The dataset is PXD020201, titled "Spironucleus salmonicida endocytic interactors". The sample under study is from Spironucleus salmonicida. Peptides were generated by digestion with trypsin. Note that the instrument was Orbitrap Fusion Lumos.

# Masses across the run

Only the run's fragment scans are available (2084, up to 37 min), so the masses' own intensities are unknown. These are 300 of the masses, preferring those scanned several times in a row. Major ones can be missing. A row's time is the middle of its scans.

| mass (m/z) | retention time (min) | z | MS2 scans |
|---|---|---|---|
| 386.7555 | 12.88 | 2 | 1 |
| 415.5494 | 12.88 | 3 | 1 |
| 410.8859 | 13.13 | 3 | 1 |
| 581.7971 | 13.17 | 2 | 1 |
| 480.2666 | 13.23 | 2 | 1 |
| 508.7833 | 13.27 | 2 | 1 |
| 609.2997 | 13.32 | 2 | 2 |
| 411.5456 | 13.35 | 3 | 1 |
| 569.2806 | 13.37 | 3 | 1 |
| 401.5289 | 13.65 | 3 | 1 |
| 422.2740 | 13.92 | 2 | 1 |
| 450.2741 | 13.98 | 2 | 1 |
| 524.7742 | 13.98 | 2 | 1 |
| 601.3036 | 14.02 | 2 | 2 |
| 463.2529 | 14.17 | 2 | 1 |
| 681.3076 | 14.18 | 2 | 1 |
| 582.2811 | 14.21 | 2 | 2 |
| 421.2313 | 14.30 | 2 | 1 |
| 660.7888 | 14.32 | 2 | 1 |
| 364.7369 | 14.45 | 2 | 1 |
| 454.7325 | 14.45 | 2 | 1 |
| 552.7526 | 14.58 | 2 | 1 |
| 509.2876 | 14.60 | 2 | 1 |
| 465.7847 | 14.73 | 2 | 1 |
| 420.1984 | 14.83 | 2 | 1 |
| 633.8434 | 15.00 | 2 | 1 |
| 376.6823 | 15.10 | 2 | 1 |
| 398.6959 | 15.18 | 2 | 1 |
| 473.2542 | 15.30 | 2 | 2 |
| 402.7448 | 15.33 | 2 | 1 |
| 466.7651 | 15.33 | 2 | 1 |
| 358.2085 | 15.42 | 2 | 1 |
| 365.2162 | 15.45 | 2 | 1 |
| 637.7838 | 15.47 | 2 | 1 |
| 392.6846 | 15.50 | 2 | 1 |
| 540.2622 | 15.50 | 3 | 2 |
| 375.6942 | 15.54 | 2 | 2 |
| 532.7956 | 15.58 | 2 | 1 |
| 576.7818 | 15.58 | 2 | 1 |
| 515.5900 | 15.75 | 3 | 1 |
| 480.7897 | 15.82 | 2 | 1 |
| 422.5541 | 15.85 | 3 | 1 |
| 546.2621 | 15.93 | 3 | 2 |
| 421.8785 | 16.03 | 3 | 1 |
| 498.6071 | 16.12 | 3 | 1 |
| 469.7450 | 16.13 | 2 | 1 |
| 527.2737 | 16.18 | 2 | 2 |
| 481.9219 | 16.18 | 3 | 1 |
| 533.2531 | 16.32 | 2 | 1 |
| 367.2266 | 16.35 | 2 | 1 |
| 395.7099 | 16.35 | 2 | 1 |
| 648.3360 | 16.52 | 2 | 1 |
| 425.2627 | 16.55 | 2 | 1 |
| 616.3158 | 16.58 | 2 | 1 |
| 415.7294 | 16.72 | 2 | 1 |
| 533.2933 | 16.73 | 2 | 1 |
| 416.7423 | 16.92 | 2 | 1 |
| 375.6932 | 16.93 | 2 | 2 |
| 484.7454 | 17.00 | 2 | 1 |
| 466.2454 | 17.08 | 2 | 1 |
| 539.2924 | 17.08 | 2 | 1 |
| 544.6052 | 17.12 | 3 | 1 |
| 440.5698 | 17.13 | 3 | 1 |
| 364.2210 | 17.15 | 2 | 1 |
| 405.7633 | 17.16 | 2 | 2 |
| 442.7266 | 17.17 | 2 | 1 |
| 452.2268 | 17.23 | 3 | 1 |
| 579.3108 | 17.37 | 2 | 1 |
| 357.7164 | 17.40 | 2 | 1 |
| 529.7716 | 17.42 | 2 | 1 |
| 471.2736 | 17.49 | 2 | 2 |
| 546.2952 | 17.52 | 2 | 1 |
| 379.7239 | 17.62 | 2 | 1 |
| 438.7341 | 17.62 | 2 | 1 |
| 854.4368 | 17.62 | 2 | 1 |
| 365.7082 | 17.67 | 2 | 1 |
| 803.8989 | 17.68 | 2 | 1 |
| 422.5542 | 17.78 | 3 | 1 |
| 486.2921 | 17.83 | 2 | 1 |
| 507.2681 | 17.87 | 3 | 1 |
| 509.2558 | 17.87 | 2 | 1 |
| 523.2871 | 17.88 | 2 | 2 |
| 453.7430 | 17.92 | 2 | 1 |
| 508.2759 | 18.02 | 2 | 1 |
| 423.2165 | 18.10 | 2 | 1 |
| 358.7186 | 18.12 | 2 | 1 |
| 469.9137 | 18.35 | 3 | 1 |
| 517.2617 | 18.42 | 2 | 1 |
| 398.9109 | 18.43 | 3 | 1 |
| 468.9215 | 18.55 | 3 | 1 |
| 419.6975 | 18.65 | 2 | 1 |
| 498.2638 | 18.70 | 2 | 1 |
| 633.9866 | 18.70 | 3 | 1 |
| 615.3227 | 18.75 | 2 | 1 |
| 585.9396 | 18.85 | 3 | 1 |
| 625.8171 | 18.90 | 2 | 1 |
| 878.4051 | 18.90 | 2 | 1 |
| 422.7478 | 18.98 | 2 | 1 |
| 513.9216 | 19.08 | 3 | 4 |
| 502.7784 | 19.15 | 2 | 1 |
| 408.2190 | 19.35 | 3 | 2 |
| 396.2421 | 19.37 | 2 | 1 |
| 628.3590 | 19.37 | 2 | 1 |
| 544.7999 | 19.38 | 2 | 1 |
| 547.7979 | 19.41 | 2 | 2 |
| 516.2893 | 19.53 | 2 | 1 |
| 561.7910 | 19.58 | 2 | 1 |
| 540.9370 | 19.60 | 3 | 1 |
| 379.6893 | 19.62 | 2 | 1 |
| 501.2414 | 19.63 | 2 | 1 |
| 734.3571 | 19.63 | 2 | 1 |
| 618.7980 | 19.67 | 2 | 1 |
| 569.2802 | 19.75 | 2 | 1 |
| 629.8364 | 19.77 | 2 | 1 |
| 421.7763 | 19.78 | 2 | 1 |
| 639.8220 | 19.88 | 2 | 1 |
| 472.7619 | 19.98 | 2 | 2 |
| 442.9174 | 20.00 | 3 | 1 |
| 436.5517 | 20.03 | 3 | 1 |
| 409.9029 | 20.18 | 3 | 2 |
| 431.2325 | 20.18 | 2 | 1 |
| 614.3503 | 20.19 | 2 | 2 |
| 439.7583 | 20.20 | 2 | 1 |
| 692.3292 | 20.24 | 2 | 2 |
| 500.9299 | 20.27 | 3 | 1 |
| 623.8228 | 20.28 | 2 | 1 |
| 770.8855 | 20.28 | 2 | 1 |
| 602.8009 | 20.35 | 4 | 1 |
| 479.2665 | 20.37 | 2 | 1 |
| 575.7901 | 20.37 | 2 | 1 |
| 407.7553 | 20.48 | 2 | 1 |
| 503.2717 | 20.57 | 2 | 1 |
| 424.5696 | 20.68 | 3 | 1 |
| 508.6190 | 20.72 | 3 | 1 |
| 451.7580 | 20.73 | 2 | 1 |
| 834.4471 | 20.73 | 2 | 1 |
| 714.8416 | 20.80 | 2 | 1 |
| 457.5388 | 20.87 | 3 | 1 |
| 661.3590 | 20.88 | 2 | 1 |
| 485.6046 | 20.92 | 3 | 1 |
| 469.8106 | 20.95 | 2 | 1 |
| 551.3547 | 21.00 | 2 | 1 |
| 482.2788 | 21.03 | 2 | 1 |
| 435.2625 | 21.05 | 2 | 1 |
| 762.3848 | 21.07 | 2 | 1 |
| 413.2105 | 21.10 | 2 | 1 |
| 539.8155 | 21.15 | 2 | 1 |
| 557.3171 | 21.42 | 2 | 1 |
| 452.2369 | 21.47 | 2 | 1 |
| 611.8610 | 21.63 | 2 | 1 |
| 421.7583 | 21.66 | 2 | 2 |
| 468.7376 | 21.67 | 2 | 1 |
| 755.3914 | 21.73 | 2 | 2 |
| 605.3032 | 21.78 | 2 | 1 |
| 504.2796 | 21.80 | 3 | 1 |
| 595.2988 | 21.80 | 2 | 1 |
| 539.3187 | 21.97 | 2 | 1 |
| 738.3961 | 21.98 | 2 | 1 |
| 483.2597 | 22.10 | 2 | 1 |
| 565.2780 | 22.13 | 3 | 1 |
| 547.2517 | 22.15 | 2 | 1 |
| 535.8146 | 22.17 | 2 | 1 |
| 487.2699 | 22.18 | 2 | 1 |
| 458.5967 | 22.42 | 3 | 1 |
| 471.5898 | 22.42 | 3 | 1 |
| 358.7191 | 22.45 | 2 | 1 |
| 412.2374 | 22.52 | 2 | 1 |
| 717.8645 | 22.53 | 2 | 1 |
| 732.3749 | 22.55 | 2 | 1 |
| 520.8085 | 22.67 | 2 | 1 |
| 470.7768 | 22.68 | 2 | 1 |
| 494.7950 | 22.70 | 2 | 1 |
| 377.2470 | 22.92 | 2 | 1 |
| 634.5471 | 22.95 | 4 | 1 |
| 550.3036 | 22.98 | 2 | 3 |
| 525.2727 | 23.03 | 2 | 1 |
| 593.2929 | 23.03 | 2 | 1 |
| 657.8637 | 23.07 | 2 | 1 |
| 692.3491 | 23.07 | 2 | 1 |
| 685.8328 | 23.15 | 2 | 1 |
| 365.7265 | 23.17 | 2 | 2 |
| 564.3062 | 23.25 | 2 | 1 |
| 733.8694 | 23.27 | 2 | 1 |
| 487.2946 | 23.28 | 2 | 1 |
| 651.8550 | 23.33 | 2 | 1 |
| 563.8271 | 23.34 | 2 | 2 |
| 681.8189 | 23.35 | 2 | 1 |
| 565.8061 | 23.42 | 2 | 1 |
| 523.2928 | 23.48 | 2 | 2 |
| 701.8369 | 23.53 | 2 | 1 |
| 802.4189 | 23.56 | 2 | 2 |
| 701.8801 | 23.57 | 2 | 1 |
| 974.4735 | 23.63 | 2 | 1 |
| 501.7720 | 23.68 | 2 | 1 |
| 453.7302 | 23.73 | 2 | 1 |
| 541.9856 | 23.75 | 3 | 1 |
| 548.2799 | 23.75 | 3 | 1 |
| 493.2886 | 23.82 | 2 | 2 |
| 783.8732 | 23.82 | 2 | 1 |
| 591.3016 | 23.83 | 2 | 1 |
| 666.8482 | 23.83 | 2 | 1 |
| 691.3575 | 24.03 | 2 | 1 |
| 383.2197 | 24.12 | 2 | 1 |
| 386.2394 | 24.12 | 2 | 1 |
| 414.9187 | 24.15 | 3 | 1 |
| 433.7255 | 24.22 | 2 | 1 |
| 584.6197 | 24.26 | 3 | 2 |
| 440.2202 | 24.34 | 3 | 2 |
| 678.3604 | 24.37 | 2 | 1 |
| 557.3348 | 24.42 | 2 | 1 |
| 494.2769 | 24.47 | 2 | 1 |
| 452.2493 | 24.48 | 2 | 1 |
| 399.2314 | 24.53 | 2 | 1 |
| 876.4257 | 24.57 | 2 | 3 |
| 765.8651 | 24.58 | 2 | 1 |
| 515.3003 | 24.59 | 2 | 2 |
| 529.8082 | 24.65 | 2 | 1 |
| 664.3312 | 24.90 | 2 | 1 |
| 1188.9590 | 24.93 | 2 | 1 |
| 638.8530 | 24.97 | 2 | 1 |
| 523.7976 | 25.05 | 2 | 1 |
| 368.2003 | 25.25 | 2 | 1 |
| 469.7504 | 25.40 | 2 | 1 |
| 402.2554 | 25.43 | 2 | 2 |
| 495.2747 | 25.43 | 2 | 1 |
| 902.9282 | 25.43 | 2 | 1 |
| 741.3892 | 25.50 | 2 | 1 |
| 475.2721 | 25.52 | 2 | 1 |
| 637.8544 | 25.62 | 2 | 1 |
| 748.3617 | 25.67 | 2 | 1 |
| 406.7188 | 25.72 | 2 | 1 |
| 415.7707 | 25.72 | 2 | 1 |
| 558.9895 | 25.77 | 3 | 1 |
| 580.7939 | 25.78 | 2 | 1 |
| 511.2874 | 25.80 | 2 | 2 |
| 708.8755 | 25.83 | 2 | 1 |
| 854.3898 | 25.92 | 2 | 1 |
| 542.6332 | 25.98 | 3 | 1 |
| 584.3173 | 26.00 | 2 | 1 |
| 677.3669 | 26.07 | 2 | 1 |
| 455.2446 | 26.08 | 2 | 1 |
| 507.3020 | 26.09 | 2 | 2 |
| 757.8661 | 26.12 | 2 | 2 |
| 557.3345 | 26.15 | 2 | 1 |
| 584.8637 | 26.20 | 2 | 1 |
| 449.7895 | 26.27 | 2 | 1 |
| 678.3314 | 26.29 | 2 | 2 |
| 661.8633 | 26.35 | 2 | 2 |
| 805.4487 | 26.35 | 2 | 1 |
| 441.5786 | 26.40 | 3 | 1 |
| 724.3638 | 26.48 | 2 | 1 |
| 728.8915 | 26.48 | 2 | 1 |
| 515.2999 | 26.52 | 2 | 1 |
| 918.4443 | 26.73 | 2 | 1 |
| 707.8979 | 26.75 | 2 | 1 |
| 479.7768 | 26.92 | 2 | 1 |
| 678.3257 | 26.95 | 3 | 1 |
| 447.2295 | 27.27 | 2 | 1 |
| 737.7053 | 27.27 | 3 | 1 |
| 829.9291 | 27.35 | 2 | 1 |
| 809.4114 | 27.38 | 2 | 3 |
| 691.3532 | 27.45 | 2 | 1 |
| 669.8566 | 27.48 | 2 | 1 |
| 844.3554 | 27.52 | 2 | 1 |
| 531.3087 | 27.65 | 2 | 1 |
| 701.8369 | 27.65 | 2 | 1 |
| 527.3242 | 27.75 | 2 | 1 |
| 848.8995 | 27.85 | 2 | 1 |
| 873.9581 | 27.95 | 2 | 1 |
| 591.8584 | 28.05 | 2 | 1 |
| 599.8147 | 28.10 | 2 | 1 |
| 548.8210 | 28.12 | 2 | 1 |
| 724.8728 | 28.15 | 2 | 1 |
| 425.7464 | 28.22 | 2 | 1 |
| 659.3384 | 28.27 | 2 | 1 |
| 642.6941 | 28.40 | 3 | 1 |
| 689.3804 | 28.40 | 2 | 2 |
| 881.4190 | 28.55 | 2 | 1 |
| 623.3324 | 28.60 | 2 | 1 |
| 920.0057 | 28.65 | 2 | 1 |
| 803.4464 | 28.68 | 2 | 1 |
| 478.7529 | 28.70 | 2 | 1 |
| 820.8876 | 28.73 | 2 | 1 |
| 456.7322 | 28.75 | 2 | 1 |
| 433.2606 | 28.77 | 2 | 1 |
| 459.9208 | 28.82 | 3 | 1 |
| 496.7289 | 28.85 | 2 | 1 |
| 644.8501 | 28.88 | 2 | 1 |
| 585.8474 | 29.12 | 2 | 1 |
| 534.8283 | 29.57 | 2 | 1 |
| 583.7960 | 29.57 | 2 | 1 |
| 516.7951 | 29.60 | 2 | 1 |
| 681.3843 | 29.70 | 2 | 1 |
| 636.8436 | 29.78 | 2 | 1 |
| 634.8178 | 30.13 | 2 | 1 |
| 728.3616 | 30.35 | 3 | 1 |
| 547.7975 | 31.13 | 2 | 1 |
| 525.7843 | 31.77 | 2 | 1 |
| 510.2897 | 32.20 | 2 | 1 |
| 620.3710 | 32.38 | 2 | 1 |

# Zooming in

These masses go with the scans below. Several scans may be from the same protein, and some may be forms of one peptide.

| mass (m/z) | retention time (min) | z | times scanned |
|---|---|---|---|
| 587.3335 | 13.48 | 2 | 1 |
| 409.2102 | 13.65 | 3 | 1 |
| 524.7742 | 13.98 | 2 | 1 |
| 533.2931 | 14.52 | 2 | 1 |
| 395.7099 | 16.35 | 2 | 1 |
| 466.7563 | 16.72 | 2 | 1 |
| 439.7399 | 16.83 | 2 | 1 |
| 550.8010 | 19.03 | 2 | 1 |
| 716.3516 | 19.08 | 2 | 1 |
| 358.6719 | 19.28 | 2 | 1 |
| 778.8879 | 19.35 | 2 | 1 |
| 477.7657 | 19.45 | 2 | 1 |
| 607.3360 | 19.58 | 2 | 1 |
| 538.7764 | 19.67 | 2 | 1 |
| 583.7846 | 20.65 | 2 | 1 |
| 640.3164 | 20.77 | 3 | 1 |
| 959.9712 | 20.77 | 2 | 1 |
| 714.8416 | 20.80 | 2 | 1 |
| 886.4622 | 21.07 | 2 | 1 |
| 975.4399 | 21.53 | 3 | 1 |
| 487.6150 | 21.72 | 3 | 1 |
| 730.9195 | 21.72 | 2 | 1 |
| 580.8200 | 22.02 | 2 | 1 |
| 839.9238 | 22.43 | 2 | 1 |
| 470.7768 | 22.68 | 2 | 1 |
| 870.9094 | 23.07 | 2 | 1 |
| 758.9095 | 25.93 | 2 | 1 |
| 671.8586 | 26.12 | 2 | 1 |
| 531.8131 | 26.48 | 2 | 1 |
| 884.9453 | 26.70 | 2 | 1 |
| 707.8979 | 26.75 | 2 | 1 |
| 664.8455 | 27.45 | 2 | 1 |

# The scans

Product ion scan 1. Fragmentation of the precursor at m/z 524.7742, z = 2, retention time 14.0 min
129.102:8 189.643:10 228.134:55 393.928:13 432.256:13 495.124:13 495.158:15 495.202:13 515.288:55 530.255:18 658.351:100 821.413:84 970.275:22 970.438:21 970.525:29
Best candidate: VQYPEERK - 85%
Ion assignments:
y1-18: 129.10
b2: 228.13
y3: 432.26
y5: 658.35
y6: 821.41

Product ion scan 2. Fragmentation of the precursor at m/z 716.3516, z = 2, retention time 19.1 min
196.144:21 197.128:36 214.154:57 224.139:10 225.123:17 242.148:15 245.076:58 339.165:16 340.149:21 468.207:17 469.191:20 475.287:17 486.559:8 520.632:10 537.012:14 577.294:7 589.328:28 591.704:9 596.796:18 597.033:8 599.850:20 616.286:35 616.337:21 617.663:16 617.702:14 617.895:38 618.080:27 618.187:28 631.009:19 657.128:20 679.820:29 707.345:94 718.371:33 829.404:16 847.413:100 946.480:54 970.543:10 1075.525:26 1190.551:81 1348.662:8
Best candidate: QIDEVEENTNLK - 99%
Ion assignments:
a2: 214.15
b2-18: 224.14
b2-17: 225.12
b2: 242.15
DE internal: 245.08
b3-18: 339.17
b3-17: 340.15
b4-18: 468.21
b4-17: 469.19
y4: 475.29
y5: 589.33
p-18^2+: 707.35
y6: 718.37
y7-18: 829.40
y7: 847.41
y8: 946.48
y9: 1075.53
y10: 1190.55

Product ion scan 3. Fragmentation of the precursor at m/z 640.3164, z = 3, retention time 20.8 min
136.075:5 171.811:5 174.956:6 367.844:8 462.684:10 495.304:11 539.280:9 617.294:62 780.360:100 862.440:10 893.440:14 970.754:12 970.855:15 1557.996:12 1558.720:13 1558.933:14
Best candidate: QTLNVQNNNLYAENQR - 60%
Ion assignments:
imm Y: 136.08
b5-17: 539.28
y5: 617.29
y6: 780.36
y7: 893.44
y13-18: 1558.72

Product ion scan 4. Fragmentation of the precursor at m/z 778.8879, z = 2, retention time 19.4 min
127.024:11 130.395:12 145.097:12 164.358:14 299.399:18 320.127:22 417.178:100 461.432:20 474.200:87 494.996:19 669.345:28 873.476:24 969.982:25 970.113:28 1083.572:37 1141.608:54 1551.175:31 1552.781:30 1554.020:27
Best candidate: KLNQSAAQEIGPPGM(+15.99) - 60%
Ion assignments:
y3: 320.13
y4: 417.18
y5: 474.20
b10: 1083.57

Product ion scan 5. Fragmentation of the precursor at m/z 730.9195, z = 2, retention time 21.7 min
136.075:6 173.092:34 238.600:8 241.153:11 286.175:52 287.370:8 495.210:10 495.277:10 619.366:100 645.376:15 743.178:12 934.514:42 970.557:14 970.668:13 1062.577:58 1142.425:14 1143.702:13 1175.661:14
Best candidate: TALIQSLQTEKTK - 90%
Ion assignments:
b2: 173.09
b3: 286.18
y8: 934.51
y9: 1062.58
y10: 1175.66

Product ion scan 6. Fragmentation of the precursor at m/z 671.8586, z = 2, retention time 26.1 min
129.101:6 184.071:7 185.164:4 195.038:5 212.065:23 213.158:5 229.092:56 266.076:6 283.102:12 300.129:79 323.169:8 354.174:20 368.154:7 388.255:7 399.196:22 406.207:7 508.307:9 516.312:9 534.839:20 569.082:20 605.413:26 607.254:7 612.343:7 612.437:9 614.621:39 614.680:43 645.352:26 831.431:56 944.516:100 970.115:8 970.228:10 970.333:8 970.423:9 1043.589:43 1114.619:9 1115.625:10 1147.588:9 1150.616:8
Best candidate: NNAVLWEQQLK - 99%
Ion assignments:
y1-18: 129.10
VL-28 internal: 185.16
b2-17: 212.07
VL internal: 213.16
b2: 229.09
b3-17: 283.10
b3: 300.13
y3: 388.26
b4: 399.20
y4: 516.31
y5: 645.35
y6: 831.43
y7: 944.52
y8: 1043.59
y9: 1114.62
y9 isotope: 1115.63

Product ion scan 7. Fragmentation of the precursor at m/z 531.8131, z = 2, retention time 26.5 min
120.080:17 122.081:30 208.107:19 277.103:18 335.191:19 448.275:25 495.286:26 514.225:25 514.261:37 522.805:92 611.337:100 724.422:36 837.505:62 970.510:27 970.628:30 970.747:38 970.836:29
Best candidate: QPLLYLSTK - 99%
Ion assignments:
b2-18: 208.11
y3: 335.19
y4: 448.28
p-18^2+: 522.81
y5: 611.34
y6: 724.42
y7: 837.51

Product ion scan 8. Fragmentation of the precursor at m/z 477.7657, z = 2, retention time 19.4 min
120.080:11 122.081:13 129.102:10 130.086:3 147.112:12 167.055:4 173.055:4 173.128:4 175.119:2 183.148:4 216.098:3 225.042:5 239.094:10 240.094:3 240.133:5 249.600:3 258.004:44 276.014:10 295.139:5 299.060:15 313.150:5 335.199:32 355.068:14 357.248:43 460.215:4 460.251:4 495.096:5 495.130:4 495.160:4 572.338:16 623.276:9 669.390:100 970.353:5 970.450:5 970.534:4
Best candidate: GDLPSQPLK - 99%
Ion assignments:
y1-18: 129.10
y1-17: 130.09
y1: 147.11
b2: 173.06
SQ internal: 216.10
PSQ-18 internal: 295.14
PSQ internal: 313.15
y6^2+: 335.20
y3: 357.25
y5: 572.34
y6: 669.39

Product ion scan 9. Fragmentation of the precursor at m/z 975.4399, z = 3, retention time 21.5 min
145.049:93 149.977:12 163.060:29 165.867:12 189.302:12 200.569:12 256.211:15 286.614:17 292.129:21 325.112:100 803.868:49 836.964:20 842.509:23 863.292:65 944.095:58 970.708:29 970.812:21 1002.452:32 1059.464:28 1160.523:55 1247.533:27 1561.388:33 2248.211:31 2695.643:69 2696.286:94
Best candidate: YQNANNQLANPYTANSTGPESVNEDGR - 60%
Ion assignments:
b2: 292.13
y9: 1002.45
y10: 1059.46
y11: 1160.52
y12: 1247.53

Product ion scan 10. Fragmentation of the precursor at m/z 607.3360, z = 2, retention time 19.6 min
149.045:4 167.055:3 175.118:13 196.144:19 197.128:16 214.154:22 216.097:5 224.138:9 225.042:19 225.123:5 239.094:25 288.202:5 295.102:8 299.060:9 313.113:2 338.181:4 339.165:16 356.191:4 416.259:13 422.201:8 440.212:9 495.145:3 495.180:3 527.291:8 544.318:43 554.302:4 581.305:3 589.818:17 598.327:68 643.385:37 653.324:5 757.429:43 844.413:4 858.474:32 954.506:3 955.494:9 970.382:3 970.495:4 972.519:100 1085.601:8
Best candidate: QLNTNVQQLR - 99%
Ion assignments:
y1: 175.12
a2: 214.15
NT internal: 216.10
b2-18: 224.14
b2-17: 225.12
y2: 288.20
b3-18: 338.18
b3-17: 339.17
b3: 356.19
y3: 416.26
b4-17: 440.21
y4-17: 527.29
y4: 544.32
p-18^2+: 598.33
y5: 643.39
b6-17: 653.32
y6: 757.43
y7: 858.47
y8-18: 954.51
y8-17: 955.49
y8: 972.52
y9: 1085.60

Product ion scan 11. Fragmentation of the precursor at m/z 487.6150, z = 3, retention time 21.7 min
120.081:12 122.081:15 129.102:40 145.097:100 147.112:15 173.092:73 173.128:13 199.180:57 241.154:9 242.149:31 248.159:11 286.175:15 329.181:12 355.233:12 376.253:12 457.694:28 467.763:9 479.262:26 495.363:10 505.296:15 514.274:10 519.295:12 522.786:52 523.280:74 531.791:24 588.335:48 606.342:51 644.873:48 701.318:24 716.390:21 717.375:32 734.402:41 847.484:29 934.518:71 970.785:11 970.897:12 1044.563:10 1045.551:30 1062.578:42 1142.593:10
Same neutral mass as scan 5, at another charge and at about the same time. The peaks in common include that scan's b2, b3, y8 and y9.
Best candidate: TALIQSLQTEKTK - 99%
Ion assignments:
y1-18: 129.10
a2: 145.10
y1: 147.11
b2: 173.09
IQ internal: 242.15
y2: 248.16
b3: 286.18
IQS internal: 329.18
LIQ internal: 355.23
y3: 376.25
y8^2+: 467.76
y4: 505.30
y9-18^2+: 522.79
y9-17^2+: 523.28
y9^2+: 531.79
y10^2+: 588.34
y5: 606.34
y11^2+: 644.87
y6-18: 716.39
y6-17: 717.38
y6: 734.40
y7: 847.48
y8: 934.52
y9-18: 1044.56
y9-17: 1045.55
y9: 1062.58

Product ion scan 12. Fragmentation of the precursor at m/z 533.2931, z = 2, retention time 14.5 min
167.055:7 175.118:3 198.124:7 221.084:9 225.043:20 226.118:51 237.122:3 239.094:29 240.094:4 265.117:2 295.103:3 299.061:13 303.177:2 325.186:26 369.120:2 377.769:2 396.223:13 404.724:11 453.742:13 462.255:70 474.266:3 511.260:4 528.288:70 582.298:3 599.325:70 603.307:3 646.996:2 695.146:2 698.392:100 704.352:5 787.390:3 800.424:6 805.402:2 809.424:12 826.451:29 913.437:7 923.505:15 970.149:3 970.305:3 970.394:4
Best candidate: AAPQVAPQQR - 99%
Ion assignments:
y1: 175.12
PQ-28 internal: 198.12
PQ internal: 226.12
y2: 303.18
PQV internal: 325.19
APQV internal: 396.22
y8-17^2+: 453.74
y8^2+: 462.26
y4-17: 511.26
y4: 528.29
y5-17: 582.30
y5: 599.33
y6: 698.39
y7-17: 809.42
y7: 826.45
y8: 923.51
Looks chimeric with: M(+15.99)NTTEAEVR (2+, m/z 533.74): y4 474.27, y5 603.31, y6 704.35, y7 805.40

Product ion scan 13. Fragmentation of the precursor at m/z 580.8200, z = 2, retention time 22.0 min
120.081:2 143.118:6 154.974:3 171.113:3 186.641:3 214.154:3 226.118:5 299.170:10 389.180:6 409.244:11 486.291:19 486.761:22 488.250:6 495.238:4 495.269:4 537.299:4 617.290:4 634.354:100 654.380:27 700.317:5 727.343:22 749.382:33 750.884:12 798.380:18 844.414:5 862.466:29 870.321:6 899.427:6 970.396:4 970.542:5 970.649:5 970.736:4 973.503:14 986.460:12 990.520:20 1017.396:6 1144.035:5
Best candidate: AVQIDPQYVK - 99%
Ion assignments:
a2: 143.12
b2: 171.11
PQ internal: 226.12
b3: 299.17
PQY internal: 389.18
y3: 409.24
y8-18^2+: 486.76
PQYV internal: 488.25
y4: 537.30
y5: 634.35
y6: 749.38
y7: 862.47
y8-17: 973.50
y8: 990.52

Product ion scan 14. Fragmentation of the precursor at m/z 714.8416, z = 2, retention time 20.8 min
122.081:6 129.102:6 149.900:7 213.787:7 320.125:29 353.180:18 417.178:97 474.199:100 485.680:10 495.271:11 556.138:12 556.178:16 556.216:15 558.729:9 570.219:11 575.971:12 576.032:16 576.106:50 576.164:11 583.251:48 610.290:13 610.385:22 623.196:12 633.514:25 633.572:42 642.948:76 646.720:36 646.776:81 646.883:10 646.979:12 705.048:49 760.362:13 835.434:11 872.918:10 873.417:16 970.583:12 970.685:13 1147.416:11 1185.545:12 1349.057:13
Best candidate: LNQSAAQEIGPPGM(+15.99) - 40%
Ion assignments:
y3: 320.13
y4-64: 353.18
y4: 417.18
y5: 474.20

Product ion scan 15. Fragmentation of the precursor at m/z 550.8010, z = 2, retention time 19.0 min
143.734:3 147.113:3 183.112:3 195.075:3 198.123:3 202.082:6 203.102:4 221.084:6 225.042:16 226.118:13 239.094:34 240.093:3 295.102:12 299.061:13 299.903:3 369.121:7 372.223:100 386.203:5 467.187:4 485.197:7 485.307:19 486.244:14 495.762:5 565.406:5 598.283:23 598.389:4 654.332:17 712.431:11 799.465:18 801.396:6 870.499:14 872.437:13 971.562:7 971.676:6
Best candidate: ETASNIIPQK - 99%
Ion assignments:
y1: 147.11
PQ-28 internal: 198.12
SN internal: 202.08
a2: 203.10
PQ internal: 226.12
y3: 372.22
ASNI internal: 386.20
b5-18: 485.20
y4: 485.31
b6-18: 598.28
y5: 598.39
y6: 712.43
y7: 799.47
y8: 870.50

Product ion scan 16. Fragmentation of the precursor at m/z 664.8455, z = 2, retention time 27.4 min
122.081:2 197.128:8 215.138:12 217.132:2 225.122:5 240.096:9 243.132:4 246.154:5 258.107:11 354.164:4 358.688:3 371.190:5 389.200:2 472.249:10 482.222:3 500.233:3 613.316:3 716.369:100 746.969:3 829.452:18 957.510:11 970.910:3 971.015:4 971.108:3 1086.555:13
Best candidate: EIEQLPFPEAR - 99%
Ion assignments:
a2: 215.14
b2-18: 225.12
EQ-18 internal: 240.10
b2: 243.13
y2: 246.15
EQ internal: 258.11
b3-18: 354.16
y6^2+: 358.69
IEQ internal: 371.19
y4: 472.25
b4-18: 482.22
b4: 500.23
b5: 613.32
y6: 716.37
y7: 829.45
y8: 957.51
y9: 1086.56

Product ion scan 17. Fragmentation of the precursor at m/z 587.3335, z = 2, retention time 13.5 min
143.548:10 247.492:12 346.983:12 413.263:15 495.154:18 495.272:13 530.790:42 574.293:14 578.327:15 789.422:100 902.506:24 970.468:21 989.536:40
Best candidate: LASISKNQQGK - 99%
Ion assignments:
y9^2+: 495.27
y10^2+: 530.79
y5: 574.29
p-18^2+: 578.33
y7: 789.42
y8: 902.51
y9: 989.54

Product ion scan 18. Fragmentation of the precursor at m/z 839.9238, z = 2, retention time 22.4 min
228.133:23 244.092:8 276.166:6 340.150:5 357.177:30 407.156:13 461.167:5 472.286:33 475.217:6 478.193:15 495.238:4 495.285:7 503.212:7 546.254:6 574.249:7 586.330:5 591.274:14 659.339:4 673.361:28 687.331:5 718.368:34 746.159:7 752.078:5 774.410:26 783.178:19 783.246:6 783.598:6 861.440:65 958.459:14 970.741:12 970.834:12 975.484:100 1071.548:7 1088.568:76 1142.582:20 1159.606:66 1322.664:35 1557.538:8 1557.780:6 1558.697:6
Best candidate: LNEYALNSTSNPVTR - 98%
Ion assignments:
b2: 228.13
NE internal: 244.09
y2: 276.17
b3-17: 340.15
b3: 357.18
NEY internal: 407.16
y4: 472.29
NEYA internal: 478.19
b4-17: 503.21
b5-17: 574.25
y5: 586.33
b5: 591.27
y6: 673.36
b6-17: 687.33
y7: 774.41
y8: 861.44
y9-17: 958.46
y9: 975.48
y10-17: 1071.55
y10: 1088.57
y11-17: 1142.58
y11: 1159.61
y12: 1322.66

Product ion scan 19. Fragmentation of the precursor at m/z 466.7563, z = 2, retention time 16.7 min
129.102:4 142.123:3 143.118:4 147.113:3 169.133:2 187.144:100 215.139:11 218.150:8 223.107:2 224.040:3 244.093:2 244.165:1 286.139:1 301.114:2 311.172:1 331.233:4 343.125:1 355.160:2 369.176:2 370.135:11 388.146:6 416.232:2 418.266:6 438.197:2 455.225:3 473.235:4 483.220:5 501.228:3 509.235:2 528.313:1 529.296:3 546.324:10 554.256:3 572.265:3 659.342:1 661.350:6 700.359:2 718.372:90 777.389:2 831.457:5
Best candidate: TLGDQSIAK - 99%
Ion assignments:
y1-18: 129.10
y1: 147.11
a2: 187.14
b2: 215.14
y2: 218.15
DQ internal: 244.09
a3: 244.17
LGD internal: 286.14
GDQ internal: 301.11
y3: 331.23
b4-18: 369.18
GDQS internal: 388.15
y8^2+: 416.23
y4: 418.27
y5-18: 528.31
y5-17: 529.30
y5: 546.32
y6: 661.35
y7-18: 700.36
y7: 718.37
y8: 831.46

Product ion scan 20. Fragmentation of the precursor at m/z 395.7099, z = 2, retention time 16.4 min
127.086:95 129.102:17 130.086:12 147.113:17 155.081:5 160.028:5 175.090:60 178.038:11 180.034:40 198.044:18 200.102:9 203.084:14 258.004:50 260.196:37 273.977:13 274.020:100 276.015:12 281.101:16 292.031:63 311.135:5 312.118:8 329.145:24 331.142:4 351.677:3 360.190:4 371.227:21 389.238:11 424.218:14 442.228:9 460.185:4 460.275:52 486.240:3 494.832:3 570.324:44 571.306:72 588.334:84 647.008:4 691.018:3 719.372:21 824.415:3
Best candidate: AMQAELK - 99%
Ion assignments:
y1-18: 129.10
y1-17: 130.09
y1: 147.11
a2: 175.09
QA internal: 200.10
b2: 203.08
y2: 260.20
QAE-18 internal: 311.14
QAE internal: 329.15
b3: 331.14
y6-17^2+: 351.68
y6^2+: 360.19
y3-18: 371.23
y3: 389.24
QAEL internal: 442.23
MQAE internal: 460.19
y4: 460.28
y5-18: 570.32
y5-17: 571.31
y5: 588.33
y6: 719.37

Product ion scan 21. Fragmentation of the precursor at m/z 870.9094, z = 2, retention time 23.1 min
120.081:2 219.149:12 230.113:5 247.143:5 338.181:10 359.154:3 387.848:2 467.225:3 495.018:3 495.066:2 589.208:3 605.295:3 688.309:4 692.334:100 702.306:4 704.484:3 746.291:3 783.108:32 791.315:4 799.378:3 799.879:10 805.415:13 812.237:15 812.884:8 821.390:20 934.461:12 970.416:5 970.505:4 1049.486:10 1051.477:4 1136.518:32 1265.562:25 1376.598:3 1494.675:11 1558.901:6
Best candidate: VFTQESDEIPQEYR - 99%
Ion assignments:
imm F: 120.08
a2: 219.15
TQ internal: 230.11
b2: 247.14
y2: 338.18
TQE internal: 359.15
y3: 467.23
b5: 605.30
y11-18^2+: 688.31
b6: 692.33
y6: 805.42
y7: 934.46
b9: 1049.49
y9: 1136.52
y10: 1265.56
y11-17: 1376.60
y12: 1494.68

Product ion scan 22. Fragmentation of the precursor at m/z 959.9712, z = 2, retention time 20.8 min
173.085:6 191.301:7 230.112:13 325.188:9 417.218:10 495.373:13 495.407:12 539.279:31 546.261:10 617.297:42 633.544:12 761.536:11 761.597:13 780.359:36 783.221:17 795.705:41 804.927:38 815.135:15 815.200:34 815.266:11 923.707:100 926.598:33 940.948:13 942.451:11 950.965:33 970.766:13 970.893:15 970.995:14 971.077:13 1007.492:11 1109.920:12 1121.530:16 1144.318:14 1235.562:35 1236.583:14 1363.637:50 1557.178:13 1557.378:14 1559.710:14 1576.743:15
Best candidate: QTLNVQNNNLYAENQR - 99%
Ion assignments:
b2: 230.11
b3-18: 325.19
y3: 417.22
b5-17: 539.28
y4: 546.26
y5: 617.30
y6: 780.36
p-18^2+: 950.97
y8: 1007.49
y9: 1121.53
y10: 1235.56
y11: 1363.64
y13-17: 1559.71
y13: 1576.74

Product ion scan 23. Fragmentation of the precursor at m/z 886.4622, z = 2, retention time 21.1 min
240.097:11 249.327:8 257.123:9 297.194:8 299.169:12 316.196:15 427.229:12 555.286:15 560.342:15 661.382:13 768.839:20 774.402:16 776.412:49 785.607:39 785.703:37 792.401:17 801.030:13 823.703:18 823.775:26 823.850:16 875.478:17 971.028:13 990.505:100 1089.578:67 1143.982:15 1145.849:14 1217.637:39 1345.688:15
Best candidate: IGQQQQVDVDTTQALK - 99%
Ion assignments:
QQ internal: 257.12
b3: 299.17
b4: 427.23
b5: 555.29
y5: 560.34
y6: 661.38
y7: 776.41
y14-18^2+: 792.40
y8: 875.48
y9: 990.51
y10: 1089.58
y11: 1217.64
y12: 1345.69

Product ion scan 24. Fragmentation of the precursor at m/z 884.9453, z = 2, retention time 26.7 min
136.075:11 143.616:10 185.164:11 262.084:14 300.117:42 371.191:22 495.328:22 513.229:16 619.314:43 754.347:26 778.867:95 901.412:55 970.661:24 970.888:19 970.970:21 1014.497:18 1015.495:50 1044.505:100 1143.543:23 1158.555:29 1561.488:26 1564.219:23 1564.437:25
Best candidate: VIPSDVNPDVNPFGNGK - 90%
Ion assignments:
a2: 185.16
PSD internal: 300.12
PSDVN internal: 513.23
y6: 619.31
y15^2+: 778.87
y10: 1044.51
y11: 1158.56
Looks chimeric with: SLYNM(+15.99)ELFYNNTSR (2+, m/z 884.40): y6 754.35, y7 901.41, y8 1014.50, y9 1143.54

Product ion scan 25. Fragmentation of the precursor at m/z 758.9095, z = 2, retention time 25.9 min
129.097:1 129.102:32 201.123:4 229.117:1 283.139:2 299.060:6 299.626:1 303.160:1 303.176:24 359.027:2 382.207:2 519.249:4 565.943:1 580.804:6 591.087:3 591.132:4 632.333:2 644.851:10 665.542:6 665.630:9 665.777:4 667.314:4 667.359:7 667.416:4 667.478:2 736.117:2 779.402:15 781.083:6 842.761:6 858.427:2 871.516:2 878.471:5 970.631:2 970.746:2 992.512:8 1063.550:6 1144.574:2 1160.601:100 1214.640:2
Best candidate: DLKPANVFLTDQR - 99%
Ion assignments:
a2: 201.12
b2: 229.12
PAN internal: 283.14
y2: 303.18
PANV internal: 382.21
y4: 519.25
y10^2+: 580.80
y5: 632.33
y11^2+: 644.85
y6: 779.40
y7: 878.47
y8: 992.51
y9: 1063.55
y10: 1160.60
b11: 1214.64

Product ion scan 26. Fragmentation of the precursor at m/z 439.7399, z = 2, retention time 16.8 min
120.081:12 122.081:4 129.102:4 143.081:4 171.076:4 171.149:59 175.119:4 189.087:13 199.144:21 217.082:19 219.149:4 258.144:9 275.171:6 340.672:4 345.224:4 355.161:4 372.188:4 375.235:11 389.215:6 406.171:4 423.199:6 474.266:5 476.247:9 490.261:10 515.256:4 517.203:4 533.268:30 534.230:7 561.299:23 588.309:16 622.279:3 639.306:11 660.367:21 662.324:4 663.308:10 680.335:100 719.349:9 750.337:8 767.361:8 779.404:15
Best candidate: VVFGSNQK - 99%
Ion assignments:
imm F: 120.08
y1-18: 129.10
a2: 171.15
b2: 199.14
y2-17: 258.14
y2: 275.17
y6^2+: 340.67
y3-17: 372.19
y3: 389.22
FGSN internal: 406.17
y4: 476.25
b5: 490.26
y5-18: 515.26
y5: 533.27
y6-18: 662.32
y6-17: 663.31
y6: 680.34
y7: 779.40

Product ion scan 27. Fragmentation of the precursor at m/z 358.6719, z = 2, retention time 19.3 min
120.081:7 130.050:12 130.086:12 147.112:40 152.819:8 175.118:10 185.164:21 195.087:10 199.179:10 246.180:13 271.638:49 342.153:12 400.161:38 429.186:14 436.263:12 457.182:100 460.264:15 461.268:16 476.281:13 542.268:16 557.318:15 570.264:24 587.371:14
Best candidate: not identified

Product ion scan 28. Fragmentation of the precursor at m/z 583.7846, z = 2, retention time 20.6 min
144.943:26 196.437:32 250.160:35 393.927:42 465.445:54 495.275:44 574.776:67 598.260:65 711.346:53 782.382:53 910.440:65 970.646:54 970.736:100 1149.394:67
Best candidate: QQQALEMYR - 99%
Ion assignments:
p-18^2+: 574.78
y4: 598.26
y5: 711.35
y6: 782.38
y7: 910.44

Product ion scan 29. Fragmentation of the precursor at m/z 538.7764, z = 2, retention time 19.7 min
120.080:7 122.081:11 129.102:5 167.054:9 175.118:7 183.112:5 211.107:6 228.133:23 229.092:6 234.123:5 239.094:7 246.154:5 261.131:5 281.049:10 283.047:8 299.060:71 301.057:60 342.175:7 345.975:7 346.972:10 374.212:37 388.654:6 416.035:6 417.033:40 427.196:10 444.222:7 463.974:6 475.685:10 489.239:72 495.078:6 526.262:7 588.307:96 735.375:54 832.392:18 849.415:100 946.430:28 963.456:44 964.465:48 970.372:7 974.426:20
Best candidate: INNFVDQAR - 99%
Ion assignments:
imm F: 120.08
y1: 175.12
b2-17: 211.11
b2: 228.13
NN internal: 229.09
y2: 246.15
b3: 342.18
y3: 374.21
b4: 489.24
b5: 588.31
y6: 735.38
y7-17: 832.39
y7: 849.42
y8-17: 946.43
y8: 963.46
y8 isotope: 964.47

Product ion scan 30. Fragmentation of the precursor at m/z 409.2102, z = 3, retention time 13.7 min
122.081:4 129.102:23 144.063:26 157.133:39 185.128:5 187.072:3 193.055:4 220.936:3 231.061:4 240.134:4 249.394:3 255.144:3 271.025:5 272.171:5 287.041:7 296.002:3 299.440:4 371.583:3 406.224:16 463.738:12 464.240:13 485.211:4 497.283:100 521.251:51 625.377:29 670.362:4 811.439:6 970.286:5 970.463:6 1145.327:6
Best candidate: AIDDGEKPQPR - 99%
Ion assignments:
a2: 157.13
b2: 185.13
GE internal: 187.07
DD internal: 231.06
y2-17: 255.14
y2: 272.17
y7^2+: 406.22
y8^2+: 463.74
y8^2+ isotope: 464.24
y4: 497.28
y9^2+: 521.25
y5: 625.38
y7: 811.44

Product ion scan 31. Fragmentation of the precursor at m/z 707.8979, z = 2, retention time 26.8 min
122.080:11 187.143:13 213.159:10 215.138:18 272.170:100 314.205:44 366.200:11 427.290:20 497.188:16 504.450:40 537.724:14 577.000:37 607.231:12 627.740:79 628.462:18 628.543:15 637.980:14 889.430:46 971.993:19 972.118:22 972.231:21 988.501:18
Best candidate: TLVLVSTVTNDPR - 90%
Ion assignments:
a2: 187.14
LV internal: 213.16
b2: 215.14
y2: 272.17
b3: 314.21
b4: 427.29
y8: 889.43
y9: 988.50

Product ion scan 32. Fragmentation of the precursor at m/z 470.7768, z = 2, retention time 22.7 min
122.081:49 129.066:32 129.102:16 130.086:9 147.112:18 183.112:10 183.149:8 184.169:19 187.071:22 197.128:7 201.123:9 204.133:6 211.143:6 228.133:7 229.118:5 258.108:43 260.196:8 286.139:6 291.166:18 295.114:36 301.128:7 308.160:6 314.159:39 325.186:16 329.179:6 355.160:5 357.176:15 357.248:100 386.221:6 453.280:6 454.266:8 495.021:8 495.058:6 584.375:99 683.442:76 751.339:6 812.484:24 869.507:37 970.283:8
Best candidate: AGEVINPLK - 99%
Ion assignments:
b2: 129.07
y1-18: 129.10
y1-17: 130.09
y1: 147.11
PL-28 internal: 183.15
GE internal: 187.07
EV-28 internal: 201.12
PL internal: 211.14
IN internal: 228.13
EV internal: 229.12
b3: 258.11
y2: 260.20
GEV internal: 286.14
INP internal: 325.19
a4: 329.18
b4: 357.18
y3: 357.25
y4-18: 453.28
y4-17: 454.27
y5: 584.38
y6: 683.44
y7: 812.48
y8: 869.51

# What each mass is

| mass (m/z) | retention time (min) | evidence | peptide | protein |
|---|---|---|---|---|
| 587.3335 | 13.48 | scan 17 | LASISKNQQGK | Ribosomal protein L18 (V6LY20) |
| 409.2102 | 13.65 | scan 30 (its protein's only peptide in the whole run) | AIDDGEKPQPR | Uncharacterized protein (V6LC51) (rests on one peptide) |
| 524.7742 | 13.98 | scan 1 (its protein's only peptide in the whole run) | VQYPEERK | Ribosomal protein L44 (V6LD05) (rests on one peptide) |
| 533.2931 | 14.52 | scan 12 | AAPQVAPQQR | Uncharacterized protein (V6LMA0) |
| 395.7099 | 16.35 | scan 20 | AMQAELK | Metal-dependent hydrolase related to alanyl-tRNA synthetase (V6LX92) |
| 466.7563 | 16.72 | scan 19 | TLGDQSIAK | non-specific serine/threonine protein kinase (V6LVY6) |
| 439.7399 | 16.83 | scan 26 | VVFGSNQK | Metal-dependent hydrolase related to alanyl-tRNA synthetase (V6LX92) |
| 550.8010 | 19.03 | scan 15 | ETASNIIPQK | Uncharacterized protein (V6LMA0) |
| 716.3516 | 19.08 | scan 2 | QIDEVEENTNLK | Metal-dependent hydrolase related to alanyl-tRNA synthetase (V6LX92) |
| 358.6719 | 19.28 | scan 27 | unknown | - |
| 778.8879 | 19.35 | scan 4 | KLNQSAAQEIGPPGM(+15.99) (uncertain) | Ankyrin repeat-containing protein (V6LHG7), if the peptide is right |
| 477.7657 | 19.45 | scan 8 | GDLPSQPLK | Uncharacterized protein (V6LMA0) |
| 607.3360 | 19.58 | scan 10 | QLNTNVQQLR | Uncharacterized protein (V6LC63) |
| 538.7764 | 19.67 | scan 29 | INNFVDQAR | Uncharacterized protein (V6LI42) |
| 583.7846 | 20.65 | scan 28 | QQQALEMYR | Serine/threonine-protein phosphatase (V6LP51) |
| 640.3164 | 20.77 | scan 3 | QTLNVQNNNLYAENQR (uncertain) | Uncharacterized protein (V6LC63), if the peptide is right |
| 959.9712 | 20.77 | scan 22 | QTLNVQNNNLYAENQR | Uncharacterized protein (V6LC63) |
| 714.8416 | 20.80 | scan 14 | LNQSAAQEIGPPGM(+15.99) (only a guess) | Ankyrin repeat-containing protein (V6LHG7), if the peptide is right |
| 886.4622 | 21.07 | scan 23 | IGQQQQVDVDTTQALK | Uncharacterized protein (V6LC63) |
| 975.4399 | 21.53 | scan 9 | YQNANNQLANPYTANSTGPESVNEDGR (uncertain) | Serine/threonine-protein phosphatase (V6LP51), if the peptide is right |
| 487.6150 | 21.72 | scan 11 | TALIQSLQTEKTK | Ankyrin repeat-containing protein (V6LHG7) |
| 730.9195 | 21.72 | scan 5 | TALIQSLQTEKTK | Ankyrin repeat-containing protein (V6LHG7) |
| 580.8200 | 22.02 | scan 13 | AVQIDPQYVK | Serine/threonine-protein phosphatase (V6LP51) |
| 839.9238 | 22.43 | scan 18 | LNEYALNSTSNPVTR | Uncharacterized protein (V6LC63) |
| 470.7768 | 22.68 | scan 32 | AGEVINPLK | Serine/threonine-protein phosphatase (V6LP51) |
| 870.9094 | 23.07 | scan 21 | VFTQESDEIPQEYR | Metal-dependent hydrolase related to alanyl-tRNA synthetase (V6LX92) |
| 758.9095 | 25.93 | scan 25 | DLKPANVFLTDQR | non-specific serine/threonine protein kinase (V6LVY6) |
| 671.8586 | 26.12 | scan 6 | NNAVLWEQQLK | non-specific serine/threonine protein kinase (V6LVY6) |
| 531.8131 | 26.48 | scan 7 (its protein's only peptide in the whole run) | QPLLYLSTK | Uncharacterized protein (V6LHC4) (rests on one peptide) |
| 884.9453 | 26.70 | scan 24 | VIPSDVNPDVNPFGNGK | Uncharacterized protein (V6LMA0) |
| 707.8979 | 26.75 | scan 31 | TLVLVSTVTNDPR | Ribosomal protein L18 (V6LY20) |
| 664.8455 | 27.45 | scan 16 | EIEQLPFPEAR | Uncharacterized protein (V6LI42) |

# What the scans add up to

- Scans 2, 20, 21 and 26: 4 peptides of Metal-dependent hydrolase related to alanyl-tRNA synthetase (SS50377_10373, V6LX92). These scans cover residues 126-137, 148-161, 249-255 and 324-331 of its 375 residues.
- Scans 6, 19 and 25: 3 peptides of non-specific serine/threonine protein kinase (SS50377_11041, V6LVY6). These scans cover residues 143-155, 167-175 and 321-331 of its 365 residues.
- Scans 8, 12, 15 and 24: 4 peptides of Uncharacterized protein (SS50377_14331, V6LMA0). These scans cover residues 9-18, 28-37, 106-114 and 207-223 of its 333 residues.
- Scans 10, 18, 22 and 23: 4 peptides of Uncharacterized protein (SS50377_18657, V6LC63). These scans cover residues 72-86, 101-110, 153-168 and 318-333 of its 380 residues. Scan 3 may belong here too.
- Scans 13, 28 and 32: 3 peptides of Serine/threonine-protein phosphatase (SS50377_13541, V6LP51). These scans cover residues 62-71, 86-94 and 204-212 of its 475 residues. Scan 9 may belong here too.
- Scans 16 and 29: 2 peptides of Uncharacterized protein (SS50377_16296, V6LI42). These scans cover residues 46-54 and 205-215 of its 393 residues.
- Scans 17 and 31: 2 peptides of Ribosomal protein L18 (SS50377_10360, V6LY20). These scans cover residues 67-90 of its 181 residues.